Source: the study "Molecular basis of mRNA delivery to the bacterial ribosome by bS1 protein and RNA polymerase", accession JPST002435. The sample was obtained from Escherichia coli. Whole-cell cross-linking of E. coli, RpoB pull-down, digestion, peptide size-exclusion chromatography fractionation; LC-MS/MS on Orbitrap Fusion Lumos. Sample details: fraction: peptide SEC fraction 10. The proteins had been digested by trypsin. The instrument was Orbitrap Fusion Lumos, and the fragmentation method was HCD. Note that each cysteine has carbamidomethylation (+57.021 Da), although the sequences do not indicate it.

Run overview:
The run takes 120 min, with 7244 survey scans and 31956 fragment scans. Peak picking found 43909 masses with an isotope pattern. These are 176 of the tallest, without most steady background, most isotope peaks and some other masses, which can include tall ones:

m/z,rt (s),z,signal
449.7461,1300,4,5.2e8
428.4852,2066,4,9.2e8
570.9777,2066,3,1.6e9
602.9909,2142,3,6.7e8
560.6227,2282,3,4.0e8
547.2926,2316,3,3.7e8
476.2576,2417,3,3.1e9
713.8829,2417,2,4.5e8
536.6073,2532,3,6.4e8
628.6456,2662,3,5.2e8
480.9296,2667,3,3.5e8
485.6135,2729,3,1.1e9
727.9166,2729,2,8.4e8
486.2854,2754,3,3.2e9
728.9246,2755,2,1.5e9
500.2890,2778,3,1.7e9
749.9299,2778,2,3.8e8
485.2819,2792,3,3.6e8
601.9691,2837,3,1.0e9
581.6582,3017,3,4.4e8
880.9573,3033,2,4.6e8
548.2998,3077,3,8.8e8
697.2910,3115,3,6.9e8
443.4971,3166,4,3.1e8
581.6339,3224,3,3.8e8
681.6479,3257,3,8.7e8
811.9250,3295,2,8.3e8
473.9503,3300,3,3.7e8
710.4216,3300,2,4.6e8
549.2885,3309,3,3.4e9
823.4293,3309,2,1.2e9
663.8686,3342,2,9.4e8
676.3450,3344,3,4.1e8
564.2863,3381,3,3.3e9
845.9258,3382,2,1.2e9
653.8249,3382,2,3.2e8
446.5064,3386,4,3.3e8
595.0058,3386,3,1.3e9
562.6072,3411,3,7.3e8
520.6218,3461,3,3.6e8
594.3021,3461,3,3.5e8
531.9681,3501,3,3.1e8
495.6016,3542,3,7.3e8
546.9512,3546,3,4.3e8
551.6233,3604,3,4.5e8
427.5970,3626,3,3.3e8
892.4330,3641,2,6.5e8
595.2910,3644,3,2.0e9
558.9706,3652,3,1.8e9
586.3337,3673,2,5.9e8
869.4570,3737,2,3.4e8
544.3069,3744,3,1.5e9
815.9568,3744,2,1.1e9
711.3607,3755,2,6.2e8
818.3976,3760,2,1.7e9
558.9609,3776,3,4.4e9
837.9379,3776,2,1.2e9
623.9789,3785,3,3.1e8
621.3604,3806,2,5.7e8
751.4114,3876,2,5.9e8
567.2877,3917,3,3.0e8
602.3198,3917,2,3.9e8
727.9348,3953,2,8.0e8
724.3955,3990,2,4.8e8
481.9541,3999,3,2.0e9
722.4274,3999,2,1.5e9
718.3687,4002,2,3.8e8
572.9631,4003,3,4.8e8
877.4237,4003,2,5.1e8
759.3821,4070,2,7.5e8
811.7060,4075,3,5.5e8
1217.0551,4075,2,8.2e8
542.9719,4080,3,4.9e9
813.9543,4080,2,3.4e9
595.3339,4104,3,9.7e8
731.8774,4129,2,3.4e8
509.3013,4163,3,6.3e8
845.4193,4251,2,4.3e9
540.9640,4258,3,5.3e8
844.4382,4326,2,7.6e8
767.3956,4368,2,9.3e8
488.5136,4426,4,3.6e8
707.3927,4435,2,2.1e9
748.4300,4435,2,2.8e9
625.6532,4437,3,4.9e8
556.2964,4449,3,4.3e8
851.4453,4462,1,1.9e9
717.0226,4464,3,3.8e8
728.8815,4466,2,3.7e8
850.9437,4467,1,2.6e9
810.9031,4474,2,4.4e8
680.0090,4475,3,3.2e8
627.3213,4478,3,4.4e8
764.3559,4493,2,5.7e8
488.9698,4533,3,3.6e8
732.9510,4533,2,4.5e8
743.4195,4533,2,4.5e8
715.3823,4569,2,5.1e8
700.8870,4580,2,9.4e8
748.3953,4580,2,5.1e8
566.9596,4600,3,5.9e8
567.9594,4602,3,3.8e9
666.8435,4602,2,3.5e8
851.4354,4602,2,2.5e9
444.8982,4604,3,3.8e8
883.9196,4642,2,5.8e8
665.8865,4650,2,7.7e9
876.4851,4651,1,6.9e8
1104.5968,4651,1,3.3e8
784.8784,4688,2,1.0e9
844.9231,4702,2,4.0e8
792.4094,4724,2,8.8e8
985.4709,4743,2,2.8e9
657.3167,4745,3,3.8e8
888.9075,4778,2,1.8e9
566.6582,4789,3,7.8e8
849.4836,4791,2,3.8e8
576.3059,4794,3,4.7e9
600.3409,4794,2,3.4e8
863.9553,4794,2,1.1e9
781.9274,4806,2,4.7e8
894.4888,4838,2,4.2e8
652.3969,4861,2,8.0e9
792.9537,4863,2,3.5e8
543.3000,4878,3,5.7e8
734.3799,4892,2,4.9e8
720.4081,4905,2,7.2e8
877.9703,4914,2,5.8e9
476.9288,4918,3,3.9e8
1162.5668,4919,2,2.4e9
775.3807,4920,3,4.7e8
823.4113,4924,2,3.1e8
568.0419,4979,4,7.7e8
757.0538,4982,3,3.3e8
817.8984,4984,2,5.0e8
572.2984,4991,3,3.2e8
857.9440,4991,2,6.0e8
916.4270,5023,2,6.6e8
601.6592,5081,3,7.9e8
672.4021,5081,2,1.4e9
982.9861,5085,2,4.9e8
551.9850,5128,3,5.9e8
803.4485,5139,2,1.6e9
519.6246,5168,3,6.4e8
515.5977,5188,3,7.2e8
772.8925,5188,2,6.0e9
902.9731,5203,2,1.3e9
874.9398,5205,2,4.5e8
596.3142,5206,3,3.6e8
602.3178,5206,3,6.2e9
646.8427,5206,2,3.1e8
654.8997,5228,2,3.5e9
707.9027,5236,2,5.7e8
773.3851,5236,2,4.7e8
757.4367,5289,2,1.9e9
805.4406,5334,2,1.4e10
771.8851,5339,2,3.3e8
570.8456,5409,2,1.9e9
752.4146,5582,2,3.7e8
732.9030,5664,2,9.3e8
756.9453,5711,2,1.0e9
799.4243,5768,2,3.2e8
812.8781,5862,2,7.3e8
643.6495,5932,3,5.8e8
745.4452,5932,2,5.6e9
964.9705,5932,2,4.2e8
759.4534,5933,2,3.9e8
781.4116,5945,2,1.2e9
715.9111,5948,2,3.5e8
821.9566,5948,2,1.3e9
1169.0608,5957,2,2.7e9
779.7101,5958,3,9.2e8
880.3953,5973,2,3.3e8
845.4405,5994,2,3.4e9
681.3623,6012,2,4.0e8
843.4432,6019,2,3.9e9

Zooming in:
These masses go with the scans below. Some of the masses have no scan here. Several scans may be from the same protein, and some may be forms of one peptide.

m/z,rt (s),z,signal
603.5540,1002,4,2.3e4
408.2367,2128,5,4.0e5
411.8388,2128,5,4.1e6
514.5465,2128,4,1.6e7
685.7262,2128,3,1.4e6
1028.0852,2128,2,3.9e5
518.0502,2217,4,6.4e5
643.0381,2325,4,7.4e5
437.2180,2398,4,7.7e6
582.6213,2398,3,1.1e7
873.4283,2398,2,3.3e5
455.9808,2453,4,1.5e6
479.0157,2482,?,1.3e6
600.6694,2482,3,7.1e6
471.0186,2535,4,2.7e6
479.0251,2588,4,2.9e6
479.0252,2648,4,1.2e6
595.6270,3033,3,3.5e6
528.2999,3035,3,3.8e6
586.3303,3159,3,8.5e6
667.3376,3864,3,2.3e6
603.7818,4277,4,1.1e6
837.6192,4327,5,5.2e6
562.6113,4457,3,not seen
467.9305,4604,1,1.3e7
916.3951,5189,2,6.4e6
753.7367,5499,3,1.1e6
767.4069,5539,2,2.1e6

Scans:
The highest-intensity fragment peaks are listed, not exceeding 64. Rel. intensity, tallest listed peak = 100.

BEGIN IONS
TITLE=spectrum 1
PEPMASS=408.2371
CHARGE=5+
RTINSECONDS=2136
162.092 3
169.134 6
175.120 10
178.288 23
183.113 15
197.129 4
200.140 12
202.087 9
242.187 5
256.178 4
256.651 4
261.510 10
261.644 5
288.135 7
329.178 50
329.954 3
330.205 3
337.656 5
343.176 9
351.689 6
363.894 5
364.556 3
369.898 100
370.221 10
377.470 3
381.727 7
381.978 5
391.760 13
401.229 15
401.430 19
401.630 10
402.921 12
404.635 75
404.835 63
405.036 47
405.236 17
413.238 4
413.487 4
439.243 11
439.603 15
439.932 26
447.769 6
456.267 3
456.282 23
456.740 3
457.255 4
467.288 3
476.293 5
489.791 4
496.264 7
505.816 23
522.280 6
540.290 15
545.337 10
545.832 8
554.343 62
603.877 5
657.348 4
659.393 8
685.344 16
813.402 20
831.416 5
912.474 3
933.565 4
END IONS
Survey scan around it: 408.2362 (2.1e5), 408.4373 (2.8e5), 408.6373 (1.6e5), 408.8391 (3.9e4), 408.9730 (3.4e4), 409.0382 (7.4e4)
Assignments: nothing assigned
Interpretation: unknown

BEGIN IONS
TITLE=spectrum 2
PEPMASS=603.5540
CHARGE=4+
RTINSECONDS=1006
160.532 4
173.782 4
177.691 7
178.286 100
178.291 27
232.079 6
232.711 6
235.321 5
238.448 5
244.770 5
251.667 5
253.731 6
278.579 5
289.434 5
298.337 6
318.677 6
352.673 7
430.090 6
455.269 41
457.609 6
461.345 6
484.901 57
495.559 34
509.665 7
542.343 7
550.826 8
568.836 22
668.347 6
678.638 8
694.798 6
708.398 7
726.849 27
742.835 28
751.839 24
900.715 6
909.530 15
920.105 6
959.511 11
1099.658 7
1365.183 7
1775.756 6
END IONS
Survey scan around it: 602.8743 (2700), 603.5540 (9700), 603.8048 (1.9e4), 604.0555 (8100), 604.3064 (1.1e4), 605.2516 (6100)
Assignments: nothing assigned
Interpretation: not identified

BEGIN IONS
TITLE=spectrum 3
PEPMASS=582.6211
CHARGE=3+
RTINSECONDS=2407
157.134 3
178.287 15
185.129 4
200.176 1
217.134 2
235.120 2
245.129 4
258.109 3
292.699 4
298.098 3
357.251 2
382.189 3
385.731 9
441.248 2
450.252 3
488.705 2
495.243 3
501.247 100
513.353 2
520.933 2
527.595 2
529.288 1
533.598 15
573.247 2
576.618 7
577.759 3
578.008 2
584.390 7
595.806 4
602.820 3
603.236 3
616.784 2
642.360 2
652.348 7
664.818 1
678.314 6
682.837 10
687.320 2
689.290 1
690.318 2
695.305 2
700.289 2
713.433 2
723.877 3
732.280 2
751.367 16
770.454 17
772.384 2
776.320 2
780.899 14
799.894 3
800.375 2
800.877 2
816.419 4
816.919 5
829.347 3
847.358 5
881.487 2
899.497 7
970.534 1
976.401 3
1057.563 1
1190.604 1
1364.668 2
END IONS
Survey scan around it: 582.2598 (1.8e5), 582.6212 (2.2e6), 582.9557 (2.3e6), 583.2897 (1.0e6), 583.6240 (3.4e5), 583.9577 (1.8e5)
Assignments:
y3	357.251
y4	513.353
y5	584.390
y5²⁺	292.699
y6	713.433
y7	770.454
y7²⁺	385.731
y8	899.497
y8²⁺	450.252
y9	970.534
y10	1057.563
y10²⁺	529.288
y11²⁺	602.820
y12	1364.668
y12²⁺	682.837
y13²⁺	751.367
y13³⁺	501.247
y14²⁺	799.894
y14³⁺	533.598
b2	245.129
b3	382.189
b5	689.290
b6	776.320
b7	847.358
b8	976.401
b8²⁺	488.705
b12²⁺	695.305
b14²⁺	800.375
y8-H2O	881.487
y8-H2O²⁺	441.248
b7-H2O	829.347
a2	217.134
precursor-H2O³⁺	576.618
internal-AEG	258.109
internal-PHCFSA	700.289
b14²⁺+i	800.877
Interpretation: FPHCFSAEGEARPLK
ID confidence: almost certain
Not ruled out: none
Source protein: RNA chaperone ProQ (proQ, P45577)

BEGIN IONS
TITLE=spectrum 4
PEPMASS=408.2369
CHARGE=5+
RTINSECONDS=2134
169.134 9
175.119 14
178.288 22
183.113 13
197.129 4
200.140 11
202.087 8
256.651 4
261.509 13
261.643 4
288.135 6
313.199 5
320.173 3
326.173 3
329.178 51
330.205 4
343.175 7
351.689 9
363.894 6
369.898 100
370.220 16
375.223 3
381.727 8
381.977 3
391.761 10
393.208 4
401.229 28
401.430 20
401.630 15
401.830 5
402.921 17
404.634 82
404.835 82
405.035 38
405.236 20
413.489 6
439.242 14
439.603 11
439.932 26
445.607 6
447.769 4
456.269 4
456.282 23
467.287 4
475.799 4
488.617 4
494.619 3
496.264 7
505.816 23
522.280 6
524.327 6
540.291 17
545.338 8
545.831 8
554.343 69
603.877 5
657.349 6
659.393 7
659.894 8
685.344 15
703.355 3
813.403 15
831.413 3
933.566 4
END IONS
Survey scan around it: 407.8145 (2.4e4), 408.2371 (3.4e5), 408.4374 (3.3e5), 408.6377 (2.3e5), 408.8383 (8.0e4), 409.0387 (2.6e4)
Assignments:
y1	175.119
y6²⁺	391.761
y6³⁺	261.509
y7²⁺	456.282
y8²⁺	505.816
y9²⁺	554.343
y9³⁺	369.898
y10²⁺	603.877
y10³⁺	402.921
y11³⁺	445.607
b3	313.199
b4	370.220
b5	439.242
b6	540.291
b7	703.355
b8	831.413
y7-NH3²⁺	447.769
y9-H2O²⁺	545.338
y9-NH3²⁺	545.831
y11-NH3²⁺	659.393
b6-H2O	522.280
b6-H2O²⁺	261.643
b7-H2O	685.344
b7-H2O²⁺	343.175
b8-H2O	813.403
precursor-H2O⁵⁺	404.634
precursor-NH3⁵⁺	404.835
internal-VP-CO	169.134
internal-VP	197.129
internal-PVE	326.173
precursor-NH3⁵⁺+i	405.035
precursor-NH3⁵⁺+2i	405.236
y11-NH3²⁺+i	659.894
Interpretation: RVGGS[-18.0106]TYQVPVEVRPVRR
ID confidence: about even
Not ruled out: RVGGST[-18.0106]YQVPVEVRPVRR [less likely]
Source protein: Small ribosomal subunit protein uS7 (rpsG, P66607)

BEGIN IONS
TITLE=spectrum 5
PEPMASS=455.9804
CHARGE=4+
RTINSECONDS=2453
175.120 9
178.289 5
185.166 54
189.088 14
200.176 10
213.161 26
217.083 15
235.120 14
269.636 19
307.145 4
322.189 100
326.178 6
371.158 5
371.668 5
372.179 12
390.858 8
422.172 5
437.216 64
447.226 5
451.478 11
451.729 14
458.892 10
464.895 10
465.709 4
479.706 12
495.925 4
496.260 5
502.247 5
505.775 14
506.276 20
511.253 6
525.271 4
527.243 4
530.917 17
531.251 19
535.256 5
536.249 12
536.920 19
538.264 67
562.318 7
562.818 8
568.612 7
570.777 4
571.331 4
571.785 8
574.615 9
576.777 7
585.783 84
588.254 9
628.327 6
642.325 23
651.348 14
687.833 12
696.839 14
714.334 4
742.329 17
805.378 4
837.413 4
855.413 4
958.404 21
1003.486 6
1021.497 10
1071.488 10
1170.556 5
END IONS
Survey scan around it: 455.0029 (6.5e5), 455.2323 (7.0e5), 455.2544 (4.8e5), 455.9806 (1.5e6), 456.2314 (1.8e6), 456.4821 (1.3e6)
Assignments:
y1	175.120
y2	322.189
y3	437.216
y4	538.264
y4²⁺	269.636
y5	651.348
y5²⁺	326.178
y7	837.413
y9	1021.497
y9²⁺	511.253
y12²⁺	696.839
y12³⁺	464.895
y14³⁺	536.920
y15³⁺	574.615
b2	213.161
b11	1170.556
b11²⁺	585.783
b11³⁺	390.858
b12²⁺	642.325
y9-H2O	1003.486
y9-H2O²⁺	502.247
y10-H2O²⁺	570.777
y12-H2O²⁺	687.833
b11-H2O²⁺	576.777
a2	185.166
precursor-H2O⁴⁺	451.478
precursor-NH3⁴⁺	451.729
internal-SE-CO	189.088
internal-SE	217.083
internal-PH	235.120
internal-PSGE	371.158
internal-PHH	372.179
Interpretation: VLSEPHHPSGELTDFR
ID confidence: almost certain
Not ruled out: none
Source protein: Acylphosphatase (yccX, P0AB66)

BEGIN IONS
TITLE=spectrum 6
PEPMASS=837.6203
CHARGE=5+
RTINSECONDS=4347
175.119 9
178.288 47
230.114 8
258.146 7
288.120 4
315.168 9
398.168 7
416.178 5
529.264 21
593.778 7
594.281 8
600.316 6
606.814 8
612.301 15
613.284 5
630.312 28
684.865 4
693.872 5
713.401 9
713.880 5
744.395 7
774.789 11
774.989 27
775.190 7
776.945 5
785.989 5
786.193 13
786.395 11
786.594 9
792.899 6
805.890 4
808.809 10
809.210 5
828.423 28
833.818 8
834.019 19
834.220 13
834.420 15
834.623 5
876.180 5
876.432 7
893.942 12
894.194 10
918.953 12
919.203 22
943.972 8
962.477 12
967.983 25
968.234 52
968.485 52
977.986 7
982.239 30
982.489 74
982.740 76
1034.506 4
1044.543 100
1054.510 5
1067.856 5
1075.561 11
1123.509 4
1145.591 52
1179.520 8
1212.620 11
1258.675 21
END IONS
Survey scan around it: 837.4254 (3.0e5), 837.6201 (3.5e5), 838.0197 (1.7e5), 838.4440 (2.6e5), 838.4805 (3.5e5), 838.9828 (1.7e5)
Assignments: nothing assigned
Interpretation: unidentified

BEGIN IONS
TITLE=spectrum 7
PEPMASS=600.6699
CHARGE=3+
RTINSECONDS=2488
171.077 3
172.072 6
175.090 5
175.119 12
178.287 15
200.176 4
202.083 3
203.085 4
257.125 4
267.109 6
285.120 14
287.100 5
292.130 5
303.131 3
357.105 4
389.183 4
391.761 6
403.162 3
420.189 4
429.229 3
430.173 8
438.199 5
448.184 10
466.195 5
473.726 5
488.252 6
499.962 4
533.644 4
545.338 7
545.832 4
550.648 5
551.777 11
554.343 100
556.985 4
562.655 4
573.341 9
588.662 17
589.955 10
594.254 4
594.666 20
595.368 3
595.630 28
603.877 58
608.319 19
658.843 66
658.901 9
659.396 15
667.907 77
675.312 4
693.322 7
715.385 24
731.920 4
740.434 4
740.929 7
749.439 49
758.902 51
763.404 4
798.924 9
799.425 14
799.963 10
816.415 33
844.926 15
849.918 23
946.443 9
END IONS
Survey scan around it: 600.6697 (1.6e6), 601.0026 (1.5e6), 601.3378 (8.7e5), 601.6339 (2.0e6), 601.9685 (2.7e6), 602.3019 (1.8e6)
Assignments:
y1	175.119
y6²⁺	391.761
y9²⁺	554.343
y10²⁺	603.877
y11²⁺	667.907
y12²⁺	749.439
y13²⁺	799.963
y13³⁺	533.644
y14³⁺	562.655
b3	202.083
b4	303.131
b5	466.195
b6	594.254
b7	693.322
y9-H2O²⁺	545.338
y9-NH3²⁺	545.832
y10-NH3²⁺	595.368
y11-H2O²⁺	658.901
y11-NH3²⁺	659.396
y12-H2O²⁺	740.434
y12-NH3²⁺	740.929
b4-H2O	285.120
b5-H2O	448.184
b7-H2O	675.312
a5	438.199
precursor-H2O³⁺	594.666
internal-YQ	292.130
internal-YQVP	488.252
Interpretation: GGSTYQVPVEVRPVRR
ID confidence: highly likely
Not ruled out: none
Source protein: Small ribosomal subunit protein uS7 (rpsG, P66607)

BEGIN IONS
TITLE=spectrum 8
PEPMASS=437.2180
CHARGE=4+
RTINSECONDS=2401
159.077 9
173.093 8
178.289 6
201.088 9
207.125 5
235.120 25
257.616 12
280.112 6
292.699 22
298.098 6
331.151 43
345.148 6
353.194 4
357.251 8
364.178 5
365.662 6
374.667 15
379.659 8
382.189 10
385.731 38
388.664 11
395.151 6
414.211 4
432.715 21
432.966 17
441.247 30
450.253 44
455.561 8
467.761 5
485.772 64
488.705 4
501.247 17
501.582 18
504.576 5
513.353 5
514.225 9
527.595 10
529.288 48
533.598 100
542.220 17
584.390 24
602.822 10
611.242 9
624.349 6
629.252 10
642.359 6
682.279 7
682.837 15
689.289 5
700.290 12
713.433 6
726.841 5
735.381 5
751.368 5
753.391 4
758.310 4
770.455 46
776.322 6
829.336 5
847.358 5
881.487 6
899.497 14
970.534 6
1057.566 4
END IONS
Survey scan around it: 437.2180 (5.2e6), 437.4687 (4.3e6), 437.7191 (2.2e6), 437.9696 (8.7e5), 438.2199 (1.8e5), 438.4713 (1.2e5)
The same neutral mass as scan 3, in a different charge state and at about the same time. The peaks in common include scan 3's y9, y10, y10²⁺, y11²⁺, y12²⁺, y13²⁺, y13³⁺ and y14³⁺.
Assignments:
y3	357.251
y4	513.353
y5	584.390
y5²⁺	292.699
y6	713.433
y7	770.455
y7²⁺	385.731
y8	899.497
y8²⁺	450.253
y9	970.534
y9²⁺	485.772
y10	1057.566
y10²⁺	529.288
y10³⁺	353.194
y11²⁺	602.822
y12²⁺	682.837
y12³⁺	455.561
y13²⁺	751.368
y13³⁺	501.247
y14³⁺	533.598
b3	382.189
b4	542.220
b5	689.289
b5²⁺	345.148
b6	776.322
b6²⁺	388.664
b7	847.358
b8²⁺	488.705
y8-H2O	881.487
y8-H2O²⁺	441.247
b3-H2O	364.178
b6-H2O	758.310
b6-H2O²⁺	379.659
a4	514.225
precursor-H2O⁴⁺	432.715
precursor-NH3⁴⁺	432.966
internal-SA	159.077
internal-AE-CO	173.093
internal-AE	201.088
internal-PH-CO	207.125
internal-PH	235.120
internal-HC	298.098
internal-PHC	395.151
internal-GEAR	414.211
internal-PHCFS	629.252
internal-PHCFSA	700.290
y13³⁺+i	501.582
Interpretation: FPHCFSAEGEARPLK
ID confidence: almost certain
Not ruled out: none
Source protein: RNA chaperone ProQ (proQ, P45577)

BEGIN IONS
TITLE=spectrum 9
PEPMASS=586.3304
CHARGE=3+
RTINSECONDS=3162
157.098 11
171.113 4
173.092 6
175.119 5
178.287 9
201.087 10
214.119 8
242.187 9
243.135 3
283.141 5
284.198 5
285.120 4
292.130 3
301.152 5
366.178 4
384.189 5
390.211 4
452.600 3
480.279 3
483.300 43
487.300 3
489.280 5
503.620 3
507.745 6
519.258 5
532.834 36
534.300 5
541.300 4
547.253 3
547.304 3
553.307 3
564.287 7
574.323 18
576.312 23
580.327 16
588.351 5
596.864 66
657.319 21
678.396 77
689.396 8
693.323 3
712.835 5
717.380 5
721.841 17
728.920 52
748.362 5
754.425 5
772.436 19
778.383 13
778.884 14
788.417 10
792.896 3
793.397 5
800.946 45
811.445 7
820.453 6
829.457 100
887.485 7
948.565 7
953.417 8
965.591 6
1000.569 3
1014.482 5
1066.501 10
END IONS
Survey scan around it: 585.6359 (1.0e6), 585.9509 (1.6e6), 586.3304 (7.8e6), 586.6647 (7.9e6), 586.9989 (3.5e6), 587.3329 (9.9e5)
Assignments:
y1	175.119
y8	965.591
y8²⁺	483.300
y9²⁺	532.834
y10²⁺	596.864
y11²⁺	678.396
y12²⁺	728.920
y13²⁺	772.436
y14²⁺	800.946
y14³⁺	534.300
y15²⁺	829.457
y15³⁺	553.307
b2	157.098
b3	214.119
b4	301.152
b7	693.323
y8-NH3	948.565
y10-NH3²⁺	588.351
y15-H2O²⁺	820.453
b4-H2O	283.141
b5-H2O	384.189
b6-H2O	547.253
precursor-H2O³⁺	580.327
internal-VE[+14.0157]	243.135
internal-YQ	292.130
Interpretation: VGGSTYQVPVE[+14.0157]VRPVR
ID confidence: about even
Not ruled out: VGGSTYQVPVEVR[+14.0157]PVR [less likely]
Source protein: Small ribosomal subunit protein uS7 (rpsG, P66607)

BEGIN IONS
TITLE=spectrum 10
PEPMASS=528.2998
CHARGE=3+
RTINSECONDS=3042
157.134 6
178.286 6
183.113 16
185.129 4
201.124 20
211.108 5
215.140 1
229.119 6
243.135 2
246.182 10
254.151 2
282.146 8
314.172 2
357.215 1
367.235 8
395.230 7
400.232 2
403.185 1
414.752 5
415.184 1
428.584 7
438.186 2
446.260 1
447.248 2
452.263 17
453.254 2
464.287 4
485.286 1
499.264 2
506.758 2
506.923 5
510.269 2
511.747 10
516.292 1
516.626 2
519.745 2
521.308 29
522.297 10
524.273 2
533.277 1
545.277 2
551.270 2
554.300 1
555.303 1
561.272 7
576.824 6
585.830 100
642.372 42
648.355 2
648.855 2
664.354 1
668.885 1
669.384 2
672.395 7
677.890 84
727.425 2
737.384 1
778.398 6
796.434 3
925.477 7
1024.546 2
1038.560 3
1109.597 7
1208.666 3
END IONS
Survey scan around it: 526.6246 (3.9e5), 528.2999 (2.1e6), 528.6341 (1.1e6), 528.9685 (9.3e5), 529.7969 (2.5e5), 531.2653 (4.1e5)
Assignments:
y2	246.182
y6	672.395
y7²⁺	414.752
y8²⁺	464.287
y9²⁺	521.308
y10²⁺	585.830
y11²⁺	642.372
y11³⁺	428.584
y12²⁺	677.890
y12³⁺	452.263
y13²⁺	727.425
y13³⁺	485.286
b2	229.119
b10	1109.597
b10²⁺	555.303
b11	1208.666
y3-H2O	357.215
y10-H2O²⁺	576.824
y12-H2O²⁺	668.885
b2-H2O	211.108
b3-H2O	282.146
b4-H2O	395.230
b5-H2O	524.273
b7-H2O	737.384
b8-H2O²⁺	447.248
a2	201.124
precursor-H2O³⁺	522.297
internal-AL-CO	157.134
internal-AL	185.129
internal-LE-CO	215.140
internal-LE	243.135
internal-ALE	314.172
internal-ENVR	499.264
y12-H2O²⁺+i	669.384
Interpretation: EVALENVRPTVEVK
ID confidence: almost certain
Not ruled out: none
Source protein: Small ribosomal subunit protein uS7 (rpsG, P66607)

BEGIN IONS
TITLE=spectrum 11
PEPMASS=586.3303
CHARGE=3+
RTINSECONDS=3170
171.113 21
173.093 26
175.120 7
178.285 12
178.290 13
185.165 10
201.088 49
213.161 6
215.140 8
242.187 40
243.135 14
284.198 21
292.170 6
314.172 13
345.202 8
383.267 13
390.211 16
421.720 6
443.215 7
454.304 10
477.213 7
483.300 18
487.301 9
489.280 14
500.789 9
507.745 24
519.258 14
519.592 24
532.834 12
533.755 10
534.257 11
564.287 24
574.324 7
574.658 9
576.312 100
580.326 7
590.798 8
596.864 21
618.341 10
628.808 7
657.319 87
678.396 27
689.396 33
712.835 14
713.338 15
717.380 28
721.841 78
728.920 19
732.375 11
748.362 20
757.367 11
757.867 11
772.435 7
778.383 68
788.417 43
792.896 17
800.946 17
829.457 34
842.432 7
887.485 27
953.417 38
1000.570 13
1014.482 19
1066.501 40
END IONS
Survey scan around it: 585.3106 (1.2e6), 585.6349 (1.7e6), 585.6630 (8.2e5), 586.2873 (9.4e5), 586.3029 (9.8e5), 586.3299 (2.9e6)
Assignments:
y1	175.120
y8²⁺	483.300
y9²⁺	532.834
y10²⁺	596.864
y11²⁺	678.396
y12²⁺	728.920
y13²⁺	772.435
y14²⁺	800.946
y15²⁺	829.457
precursor-H2O³⁺	580.326
Interpretation: VGGSTYQVPVE[+14.0157]VRPVR
ID confidence: less likely
Not ruled out: VGGSTYQVPVEVR[+14.0157]PVR [less likely]
Source protein: Small ribosomal subunit protein uS7 (rpsG, P66607), if the peptide is right

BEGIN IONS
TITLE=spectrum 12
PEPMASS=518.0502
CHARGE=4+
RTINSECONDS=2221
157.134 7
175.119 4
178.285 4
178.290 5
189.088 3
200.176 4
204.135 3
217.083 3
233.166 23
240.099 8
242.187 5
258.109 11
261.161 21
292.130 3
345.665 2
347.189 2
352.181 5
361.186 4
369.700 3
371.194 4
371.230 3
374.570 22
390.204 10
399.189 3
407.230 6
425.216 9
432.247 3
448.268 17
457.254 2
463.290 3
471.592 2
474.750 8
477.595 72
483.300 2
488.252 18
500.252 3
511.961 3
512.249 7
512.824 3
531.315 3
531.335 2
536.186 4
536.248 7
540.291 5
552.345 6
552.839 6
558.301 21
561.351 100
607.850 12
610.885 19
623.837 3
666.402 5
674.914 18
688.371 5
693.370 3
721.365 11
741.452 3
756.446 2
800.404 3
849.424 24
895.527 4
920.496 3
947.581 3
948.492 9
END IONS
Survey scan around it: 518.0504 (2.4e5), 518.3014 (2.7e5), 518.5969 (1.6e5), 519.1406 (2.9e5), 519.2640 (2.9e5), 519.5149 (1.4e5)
Assignments:
y1	175.119
y7²⁺	463.290
y8²⁺	512.824
y9²⁺	561.351
y9³⁺	374.570
y10²⁺	610.885
y11²⁺	674.914
y12²⁺	756.446
b5	457.254
b6	558.301
b7	721.365
b7²⁺	361.186
b8	849.424
b8²⁺	425.216
b9	948.492
b9²⁺	474.750
y9-H2O²⁺	552.345
y9-NH3²⁺	552.839
y11-NH3²⁺	666.402
b6-H2O	540.291
b7-H2O²⁺	352.181
a7	693.370
a9	920.496
internal-ST	189.088
internal-YQ	292.130
internal-YQVP	488.252
Interpretation: RVGGSTYQVPVE[+14.0157]VRPVRR
ID confidence: less likely
Not ruled out: RVGGSTYQVPVEVR[+14.0157]PVRR [less likely]; RVGGSTYQVPVEVRPVR[+14.0157]R [less likely]
Source protein: Small ribosomal subunit protein uS7 (rpsG, P66607), if the peptide is right

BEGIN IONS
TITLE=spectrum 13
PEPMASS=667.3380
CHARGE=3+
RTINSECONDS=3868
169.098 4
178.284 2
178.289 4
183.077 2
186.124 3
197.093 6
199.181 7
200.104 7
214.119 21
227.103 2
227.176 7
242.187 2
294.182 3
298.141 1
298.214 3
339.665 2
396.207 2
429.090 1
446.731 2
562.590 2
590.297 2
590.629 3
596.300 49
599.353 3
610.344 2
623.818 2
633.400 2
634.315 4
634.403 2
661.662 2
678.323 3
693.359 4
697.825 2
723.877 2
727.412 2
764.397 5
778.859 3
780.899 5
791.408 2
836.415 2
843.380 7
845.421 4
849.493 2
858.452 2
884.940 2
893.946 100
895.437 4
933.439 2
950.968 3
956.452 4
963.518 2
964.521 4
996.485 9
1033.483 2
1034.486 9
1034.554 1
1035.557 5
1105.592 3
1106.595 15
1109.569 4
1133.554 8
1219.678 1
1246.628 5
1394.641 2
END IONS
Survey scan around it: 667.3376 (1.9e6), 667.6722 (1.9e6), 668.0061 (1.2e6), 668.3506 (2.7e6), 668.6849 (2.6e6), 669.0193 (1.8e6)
Assignments:
y2	294.182
y6	693.359
y7	764.397
y8	895.437
y9	996.485
y10	1109.569
y11	1246.628
y11²⁺	623.818
y13²⁺	723.877
y14²⁺	780.899
y15²⁺	845.421
y16²⁺	893.946
y16³⁺	596.300
y17²⁺	950.968
y17³⁺	634.315
b2	214.119
y15-H2O²⁺	836.415
y16-H2O²⁺	884.940
b2-NH3	197.093
a2	186.124
precursor-NH3³⁺	661.662
internal-PE	227.103
internal-PENSIH	678.323
Interpretation: VNPENSIHLTMAGNEVFK
ID confidence: almost certain
Not ruled out: none
Source protein: Beta-ketoacyl-[acyl-carrier-protein] synthase III (fabH, P0A6R2)

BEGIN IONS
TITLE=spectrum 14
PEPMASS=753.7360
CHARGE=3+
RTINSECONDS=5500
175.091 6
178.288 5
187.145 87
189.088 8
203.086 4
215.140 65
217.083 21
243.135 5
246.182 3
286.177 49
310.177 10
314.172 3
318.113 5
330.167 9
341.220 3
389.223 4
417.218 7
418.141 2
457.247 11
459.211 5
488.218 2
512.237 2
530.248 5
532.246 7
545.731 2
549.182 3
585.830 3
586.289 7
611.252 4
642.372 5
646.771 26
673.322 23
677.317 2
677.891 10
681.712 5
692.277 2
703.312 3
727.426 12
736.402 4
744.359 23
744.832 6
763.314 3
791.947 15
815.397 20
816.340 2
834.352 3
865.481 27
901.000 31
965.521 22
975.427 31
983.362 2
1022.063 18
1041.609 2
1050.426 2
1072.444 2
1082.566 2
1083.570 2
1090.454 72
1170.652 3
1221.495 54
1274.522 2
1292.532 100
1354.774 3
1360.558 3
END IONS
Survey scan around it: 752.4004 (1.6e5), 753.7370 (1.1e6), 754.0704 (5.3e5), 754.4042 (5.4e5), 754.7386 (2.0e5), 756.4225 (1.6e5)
Against scan 10, the neutral mass is about 676.31 Da heavier. The peaks in common include that scan's y2, y10²⁺, y11²⁺, y12²⁺ and y13²⁺.
Assignments:
y2	246.182
y9	1041.609
y10	1170.652
y10²⁺	585.830
y11²⁺	642.372
y12	1354.774
y12²⁺	677.891
y13²⁺	727.426
y14²⁺	791.947
y15²⁺	865.481
y16²⁺	901.000
y17²⁺	965.521
y18²⁺	1022.063
y18³⁺	681.712
b2	217.083
b3	330.167
b4	459.211
b5	530.248
b6	677.317
b5-H2O	512.237
a2	189.088
internal-LEA	314.172
Interpretation: SELEAFEVALENVRPTVEVK
ID confidence: almost certain
Not ruled out: none
Source protein: Small ribosomal subunit protein uS7 (rpsG, P66607)

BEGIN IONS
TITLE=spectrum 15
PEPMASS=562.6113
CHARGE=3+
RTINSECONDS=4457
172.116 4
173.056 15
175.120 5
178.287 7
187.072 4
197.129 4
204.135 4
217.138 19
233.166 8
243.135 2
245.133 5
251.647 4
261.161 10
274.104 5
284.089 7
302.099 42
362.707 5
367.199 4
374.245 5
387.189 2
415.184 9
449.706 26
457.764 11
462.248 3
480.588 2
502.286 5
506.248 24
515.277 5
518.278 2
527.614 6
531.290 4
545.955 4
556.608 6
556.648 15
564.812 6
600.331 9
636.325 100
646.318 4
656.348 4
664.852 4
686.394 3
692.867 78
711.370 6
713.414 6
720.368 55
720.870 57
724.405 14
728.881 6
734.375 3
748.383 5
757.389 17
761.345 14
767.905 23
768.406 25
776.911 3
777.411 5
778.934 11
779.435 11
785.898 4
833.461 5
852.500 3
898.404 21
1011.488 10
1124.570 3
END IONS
Assignments:
y1	175.120
y4	531.290
y5	646.318
y6	761.345
y7	898.404
y7²⁺	449.706
y8	1011.488
y8²⁺	506.248
y9	1124.570
y10²⁺	636.325
y11²⁺	692.867
y11³⁺	462.248
y12²⁺	757.389
y13²⁺	785.898
b2	173.056
b3	302.099
b4	415.184
y12-H2O²⁺	748.383
b3-H2O	284.089
a3	274.104
a4	387.189
precursor-H2O³⁺	556.608
internal-GE	187.072
internal-IF-CO	233.166
internal-EI	243.135
internal-IF	261.161
internal-IFL	374.245
Interpretation: DGEIFLLHDDNLER
ID confidence: almost certain
Not ruled out: none
Source protein: Glycerophosphodiester phosphodiesterase, cytoplasmic (ugpQ, P10908)
Looks chimeric with: KMALELFKPFIYGK (3+, m/z 562.32): y2 204.135, y3 367.199, b6 686.394, y6 724.405, b7 833.461, y7 852.500

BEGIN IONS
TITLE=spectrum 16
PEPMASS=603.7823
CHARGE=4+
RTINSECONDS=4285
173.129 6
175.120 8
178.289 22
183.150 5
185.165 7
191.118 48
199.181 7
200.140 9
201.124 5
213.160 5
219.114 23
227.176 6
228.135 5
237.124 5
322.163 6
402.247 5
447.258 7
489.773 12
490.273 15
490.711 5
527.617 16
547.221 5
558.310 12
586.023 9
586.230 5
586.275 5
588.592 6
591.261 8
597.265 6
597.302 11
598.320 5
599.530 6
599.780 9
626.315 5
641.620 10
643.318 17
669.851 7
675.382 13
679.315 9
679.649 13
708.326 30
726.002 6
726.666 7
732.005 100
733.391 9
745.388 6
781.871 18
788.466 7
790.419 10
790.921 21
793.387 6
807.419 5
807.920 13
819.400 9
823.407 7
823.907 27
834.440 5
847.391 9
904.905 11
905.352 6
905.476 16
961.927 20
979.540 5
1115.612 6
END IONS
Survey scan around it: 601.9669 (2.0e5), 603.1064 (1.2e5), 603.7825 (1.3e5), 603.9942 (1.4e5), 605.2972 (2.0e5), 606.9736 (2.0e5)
Assignments:
y1	175.120
y6	643.318
y6²⁺	322.163
y13²⁺	781.871
y14²⁺	847.391
y15²⁺	904.905
y16²⁺	961.927
y16³⁺	641.620
y17³⁺	679.315
y18³⁺	708.326
y19³⁺	732.005
y20⁴⁺	586.023
b2	219.114
a2	191.118
precursor-NH3⁴⁺	599.530
internal-SL-CO	173.129
internal-LN-CO	200.140
internal-SL	201.124
internal-LN	228.135
y20⁴⁺+i	586.275
precursor-NH3⁴⁺+i	599.780
y17³⁺+i	679.649
Interpretation: AFASLNDMVSWCHHLPGEQGR
ID confidence: highly likely
Not ruled out: none
Source protein: Ribosomal RNA small subunit methyltransferase G (rsmG, P0A6U7)

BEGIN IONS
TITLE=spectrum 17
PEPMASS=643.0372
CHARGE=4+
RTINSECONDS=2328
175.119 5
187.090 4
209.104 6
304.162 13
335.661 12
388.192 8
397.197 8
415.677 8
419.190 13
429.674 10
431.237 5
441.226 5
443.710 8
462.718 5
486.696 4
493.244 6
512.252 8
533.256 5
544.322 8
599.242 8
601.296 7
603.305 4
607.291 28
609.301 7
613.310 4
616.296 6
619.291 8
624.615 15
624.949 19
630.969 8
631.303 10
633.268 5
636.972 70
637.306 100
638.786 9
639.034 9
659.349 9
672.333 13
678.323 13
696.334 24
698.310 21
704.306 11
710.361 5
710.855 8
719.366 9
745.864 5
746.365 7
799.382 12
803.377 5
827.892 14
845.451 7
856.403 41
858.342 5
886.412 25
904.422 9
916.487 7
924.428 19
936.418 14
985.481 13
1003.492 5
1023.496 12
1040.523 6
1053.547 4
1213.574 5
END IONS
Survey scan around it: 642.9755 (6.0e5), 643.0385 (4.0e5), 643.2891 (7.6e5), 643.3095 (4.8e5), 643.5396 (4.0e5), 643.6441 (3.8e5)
Assignments:
y1	175.119
y3	431.237
y4	544.322
y5	659.349
y7	845.451
y8	916.487
y9	1053.547
y12²⁺	719.366
y13²⁺	799.382
y13³⁺	533.256
y14²⁺	827.892
y15²⁺	856.403
y16²⁺	936.418
y16³⁺	624.615
b5	599.242
b6	698.310
b7	858.342
b7²⁺	429.674
b9²⁺	486.696
y12-H2O²⁺	710.361
y12-NH3²⁺	710.855
precursor-NH3⁴⁺	638.786
internal-HFGV	441.226
y16³⁺+i	624.949
precursor-NH3⁴⁺+i	639.034
Interpretation: CPHFGVCGGCQQQHASVDLQQR
ID confidence: almost certain
Not ruled out: none
Source protein: 23S rRNA (uracil(1939)-C(5))-methyltransferase RlmD (rlmD, P55135)

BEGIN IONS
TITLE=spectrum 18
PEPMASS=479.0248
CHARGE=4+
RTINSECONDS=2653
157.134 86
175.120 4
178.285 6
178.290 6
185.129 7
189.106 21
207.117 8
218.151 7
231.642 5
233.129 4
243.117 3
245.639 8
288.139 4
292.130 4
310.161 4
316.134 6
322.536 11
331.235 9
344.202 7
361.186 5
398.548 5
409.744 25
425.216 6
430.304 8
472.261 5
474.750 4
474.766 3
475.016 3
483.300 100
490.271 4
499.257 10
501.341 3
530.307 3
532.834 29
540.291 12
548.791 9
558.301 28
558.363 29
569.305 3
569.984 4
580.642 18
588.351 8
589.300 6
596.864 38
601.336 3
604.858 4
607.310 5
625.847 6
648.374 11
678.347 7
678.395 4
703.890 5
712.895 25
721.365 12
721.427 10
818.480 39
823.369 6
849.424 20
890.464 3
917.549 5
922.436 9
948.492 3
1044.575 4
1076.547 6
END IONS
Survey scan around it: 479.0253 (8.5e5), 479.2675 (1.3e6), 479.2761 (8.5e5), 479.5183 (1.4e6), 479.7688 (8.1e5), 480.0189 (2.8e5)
Assignments:
y1	175.120
y8²⁺	483.300
y8³⁺	322.536
y9²⁺	532.834
y10²⁺	596.864
y11²⁺	678.395
b6	558.301
b7	721.365
b7²⁺	361.186
b8	849.424
b8²⁺	425.216
b9	948.492
b9²⁺	474.750
y10-NH3²⁺	588.351
b6-H2O	540.291
a6	530.307
precursor-NH3⁴⁺	474.766
precursor-NH3⁴⁺+i	475.016
Interpretation: RVGGSTYQVPVE[+14.0157]VRPVR
ID confidence: less likely
Not ruled out: RVGGSTYQVPVEVR[+14.0157]PVR [less likely]
Source protein: Small ribosomal subunit protein uS7 (rpsG, P66607), if the peptide is right

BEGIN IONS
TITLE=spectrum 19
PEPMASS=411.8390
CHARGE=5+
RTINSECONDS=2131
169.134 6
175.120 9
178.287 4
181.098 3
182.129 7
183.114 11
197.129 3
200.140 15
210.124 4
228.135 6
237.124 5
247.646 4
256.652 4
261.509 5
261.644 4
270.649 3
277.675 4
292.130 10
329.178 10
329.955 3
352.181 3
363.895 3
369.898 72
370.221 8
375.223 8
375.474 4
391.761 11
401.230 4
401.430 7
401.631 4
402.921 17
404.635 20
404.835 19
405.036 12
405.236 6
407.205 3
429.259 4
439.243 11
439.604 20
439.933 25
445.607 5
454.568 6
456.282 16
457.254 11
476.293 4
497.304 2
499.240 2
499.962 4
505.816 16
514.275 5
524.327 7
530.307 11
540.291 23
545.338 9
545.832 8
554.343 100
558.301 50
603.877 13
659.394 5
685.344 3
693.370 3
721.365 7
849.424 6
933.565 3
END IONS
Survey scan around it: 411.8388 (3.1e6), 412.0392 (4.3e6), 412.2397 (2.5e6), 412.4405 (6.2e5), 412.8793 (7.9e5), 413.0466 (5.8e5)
Relative to scan 7, the neutral mass is about 255.17 Da heavier. Shared peaks include that scan's y1, y6²⁺, y9²⁺ and y10²⁺. Moved by the same mass: that scan's b3 to 457.254 (b5 here), b4 to 558.301 (b6 here), b5 to 721.365 (b7 here), b6 to 849.424 (b8 here).
Assignments:
y1	175.120
y6²⁺	391.761
y6³⁺	261.509
y7²⁺	456.282
y8²⁺	505.816
y9²⁺	554.343
y9³⁺	369.898
y10²⁺	603.877
y10³⁺	402.921
y11³⁺	445.607
y12³⁺	499.962
b4	370.221
b5	457.254
b6	558.301
b7	721.365
b8	849.424
y8-NH3²⁺	497.304
y9-H2O²⁺	545.338
y9-NH3²⁺	545.832
y11-NH3²⁺	659.394
b5-H2O	439.243
b6-H2O	540.291
b6-H2O²⁺	270.649
b7-H2O²⁺	352.181
b10-H2O²⁺	514.275
a5	429.259
a6	530.307
a7	693.370
internal-VP-CO	169.134
internal-VP	197.129
internal-QV-CO	200.140
internal-QV	228.135
internal-YQ	292.130
Interpretation: RVGGSTYQVPVEVRPVRR
ID confidence: almost certain
Not ruled out: none
Source protein: Small ribosomal subunit protein uS7 (rpsG, P66607)

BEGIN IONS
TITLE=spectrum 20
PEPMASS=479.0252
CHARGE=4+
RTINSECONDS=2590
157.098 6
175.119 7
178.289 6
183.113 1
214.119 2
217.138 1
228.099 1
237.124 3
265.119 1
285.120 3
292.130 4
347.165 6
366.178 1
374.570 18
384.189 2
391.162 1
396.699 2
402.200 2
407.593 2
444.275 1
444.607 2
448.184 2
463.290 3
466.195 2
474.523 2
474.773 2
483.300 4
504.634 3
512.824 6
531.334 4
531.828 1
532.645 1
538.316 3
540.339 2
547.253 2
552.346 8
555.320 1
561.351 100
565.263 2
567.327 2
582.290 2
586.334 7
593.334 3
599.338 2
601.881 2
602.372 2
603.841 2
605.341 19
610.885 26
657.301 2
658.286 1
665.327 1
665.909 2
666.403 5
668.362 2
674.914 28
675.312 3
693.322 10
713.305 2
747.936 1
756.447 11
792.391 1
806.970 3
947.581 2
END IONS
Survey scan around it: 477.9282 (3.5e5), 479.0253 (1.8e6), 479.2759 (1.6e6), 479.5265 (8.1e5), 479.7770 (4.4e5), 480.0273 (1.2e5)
Assignments:
y1	175.119
y7²⁺	463.290
y8²⁺	512.824
y9²⁺	561.351
y9³⁺	374.570
y10²⁺	610.885
y10³⁺	407.593
y11²⁺	674.914
y12²⁺	756.447
y12³⁺	504.634
y13²⁺	806.970
y13³⁺	538.316
y14³⁺	567.327
y15³⁺	586.334
y16³⁺	605.341
b2	157.098
b3	214.119
b5	402.200
b6	565.263
b7	693.322
b8	792.391
y9-H2O²⁺	552.346
y10-H2O²⁺	601.881
y10-NH3²⁺	602.372
y11-H2O²⁺	665.909
y12-NH3²⁺	747.936
b5-H2O	384.189
b6-H2O	547.253
b7-H2O	675.312
a7	665.327
precursor-H2O⁴⁺	474.523
precursor-NH3⁴⁺	474.773
internal-TY-CO	237.124
internal-TY	265.119
internal-YQ	292.130
Interpretation: VGGSTYQVPVE[+14.0157]VRPVRR
ID confidence: about even
Not ruled out: VGGSTYQVPVEVR[+14.0157]PVRR [less likely]; VGGSTYQVPVEVRPVR[+14.0157]R [less likely]
Source protein: Small ribosomal subunit protein uS7 (rpsG, P66607)

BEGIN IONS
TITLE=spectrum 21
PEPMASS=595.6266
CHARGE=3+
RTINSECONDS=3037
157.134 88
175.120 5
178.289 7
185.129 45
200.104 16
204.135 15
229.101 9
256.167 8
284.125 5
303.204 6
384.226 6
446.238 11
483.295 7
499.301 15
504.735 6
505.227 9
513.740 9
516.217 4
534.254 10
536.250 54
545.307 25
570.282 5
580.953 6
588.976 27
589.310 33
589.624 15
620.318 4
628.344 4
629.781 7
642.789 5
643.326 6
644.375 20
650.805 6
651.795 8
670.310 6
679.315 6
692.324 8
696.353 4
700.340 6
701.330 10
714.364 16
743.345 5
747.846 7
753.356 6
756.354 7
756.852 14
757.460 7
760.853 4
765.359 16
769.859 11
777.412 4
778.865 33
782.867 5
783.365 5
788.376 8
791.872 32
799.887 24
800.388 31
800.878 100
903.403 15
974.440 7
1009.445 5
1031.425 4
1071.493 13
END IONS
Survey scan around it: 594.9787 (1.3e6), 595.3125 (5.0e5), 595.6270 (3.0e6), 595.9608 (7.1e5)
Assignments:
y1	175.120
y4	499.301
y5	628.344
y6	788.376
y7	903.403
y8	974.440
y9	1071.493
y9²⁺	536.250
b2	200.104
b7	643.326
b8	714.364
b8-H2O	696.353
Interpretation: QAMIAAGAPADCEPQVR
ID confidence: highly likely
Not ruled out: none

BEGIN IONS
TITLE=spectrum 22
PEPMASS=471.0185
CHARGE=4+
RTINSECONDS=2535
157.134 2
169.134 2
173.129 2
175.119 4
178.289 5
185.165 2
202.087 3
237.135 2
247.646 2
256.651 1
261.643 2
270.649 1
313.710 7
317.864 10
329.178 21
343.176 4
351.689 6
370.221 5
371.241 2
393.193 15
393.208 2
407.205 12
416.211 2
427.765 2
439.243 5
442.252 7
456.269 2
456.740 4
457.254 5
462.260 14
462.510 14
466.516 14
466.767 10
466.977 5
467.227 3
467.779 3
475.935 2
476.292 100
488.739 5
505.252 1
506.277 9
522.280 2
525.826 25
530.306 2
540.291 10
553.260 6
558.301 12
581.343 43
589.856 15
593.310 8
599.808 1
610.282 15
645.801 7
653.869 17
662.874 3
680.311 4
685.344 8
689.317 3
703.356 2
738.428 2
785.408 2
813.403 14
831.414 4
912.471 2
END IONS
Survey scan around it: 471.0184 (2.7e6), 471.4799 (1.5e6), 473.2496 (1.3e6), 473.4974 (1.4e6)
Against scan 19, the neutral mass is about 174.11 Da lighter. The peaks in common include that scan's b4, b5 and y1.
Assignments:
y1	175.119
y3	371.241
y5²⁺	313.710
y7²⁺	427.765
y8²⁺	476.292
y8³⁺	317.864
y9²⁺	525.826
y10²⁺	589.856
b4	370.221
b5	457.254
b6	540.291
b6²⁺	270.649
b7	703.356
b8	831.414
b8²⁺	416.211
y6-NH3	738.428
y8-NH3²⁺	467.779
y10-NH3²⁺	581.343
y11-NH3²⁺	662.874
b5-H2O	439.243
b6-H2O	522.280
b6-H2O²⁺	261.643
b7-H2O	685.344
b7-H2O²⁺	343.176
b8-H2O	813.403
b8-H2O²⁺	407.205
b9-H2O	912.471
b9-H2O²⁺	456.740
precursor-H2O⁴⁺	466.516
precursor-NH3⁴⁺	466.767
Interpretation: RVGGST[-18.0106]YQVPVEVRPVR
ID confidence: more likely than not
Not ruled out: RVGGS[-18.0106]TYQVPVEVRPVR [less likely]
Source protein: Small ribosomal subunit protein uS7 (rpsG, P66607)

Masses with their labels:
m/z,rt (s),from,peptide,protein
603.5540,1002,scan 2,no label,-
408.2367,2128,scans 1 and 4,RVGGS[-18.0106]TYQVPVEVRPVRR (site uncertain),rpsG
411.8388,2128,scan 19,RVGGSTYQVPVEVRPVRR,rpsG
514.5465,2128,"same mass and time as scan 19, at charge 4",RVGGSTYQVPVEVRPVRR,rpsG
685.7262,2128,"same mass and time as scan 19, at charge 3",RVGGSTYQVPVEVRPVRR,rpsG
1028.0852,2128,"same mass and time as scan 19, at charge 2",RVGGSTYQVPVEVRPVRR,rpsG
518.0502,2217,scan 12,RVGGSTYQVPVE[+14.0157]VRPVRR (only a guess),"rpsG, if the peptide is right"
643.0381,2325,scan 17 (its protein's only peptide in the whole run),CPHFGVCGGCQQQHASVDLQQR,rlmD (rests on one peptide)
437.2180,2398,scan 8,FPHCFSAEGEARPLK,proQ
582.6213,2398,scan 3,FPHCFSAEGEARPLK,proQ
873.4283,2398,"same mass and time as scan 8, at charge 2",FPHCFSAEGEARPLK,proQ
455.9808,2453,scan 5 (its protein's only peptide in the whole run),VLSEPHHPSGELTDFR,yccX (rests on one peptide)
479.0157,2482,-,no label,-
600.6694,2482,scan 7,GGSTYQVPVEVRPVRR,rpsG
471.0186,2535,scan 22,RVGGST[-18.0106]YQVPVEVRPVR (site uncertain),rpsG
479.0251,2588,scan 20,VGGSTYQVPVE[+14.0157]VRPVRR (site uncertain),rpsG
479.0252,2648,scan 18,RVGGSTYQVPVE[+14.0157]VRPVR (only a guess),"rpsG, if the peptide is right"
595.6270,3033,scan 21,QAMIAAGAPADCEPQVR,-
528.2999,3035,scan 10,EVALENVRPTVEVK,rpsG
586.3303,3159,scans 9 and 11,VGGSTYQVPVE[+14.0157]VRPVR (site uncertain),rpsG
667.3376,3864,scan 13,VNPENSIHLTMAGNEVFK,fabH
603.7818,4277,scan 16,AFASLNDMVSWCHHLPGEQGR,rsmG
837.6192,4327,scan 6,no label,-
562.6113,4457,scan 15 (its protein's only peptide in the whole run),DGEIFLLHDDNLER,ugpQ (rests on one peptide)
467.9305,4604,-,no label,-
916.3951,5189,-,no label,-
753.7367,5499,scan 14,SELEAFEVALENVRPTVEVK,rpsG
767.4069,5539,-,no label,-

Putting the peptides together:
- Scans 4, 7, 9, 10, 14, 19, 20 and 22: 7 peptides of Small ribosomal subunit protein uS7 (rpsG, P66607). These scans cover residues 57-76 and 79-96 of its 156 residues. Scans 11, 12 and 18 may belong here too.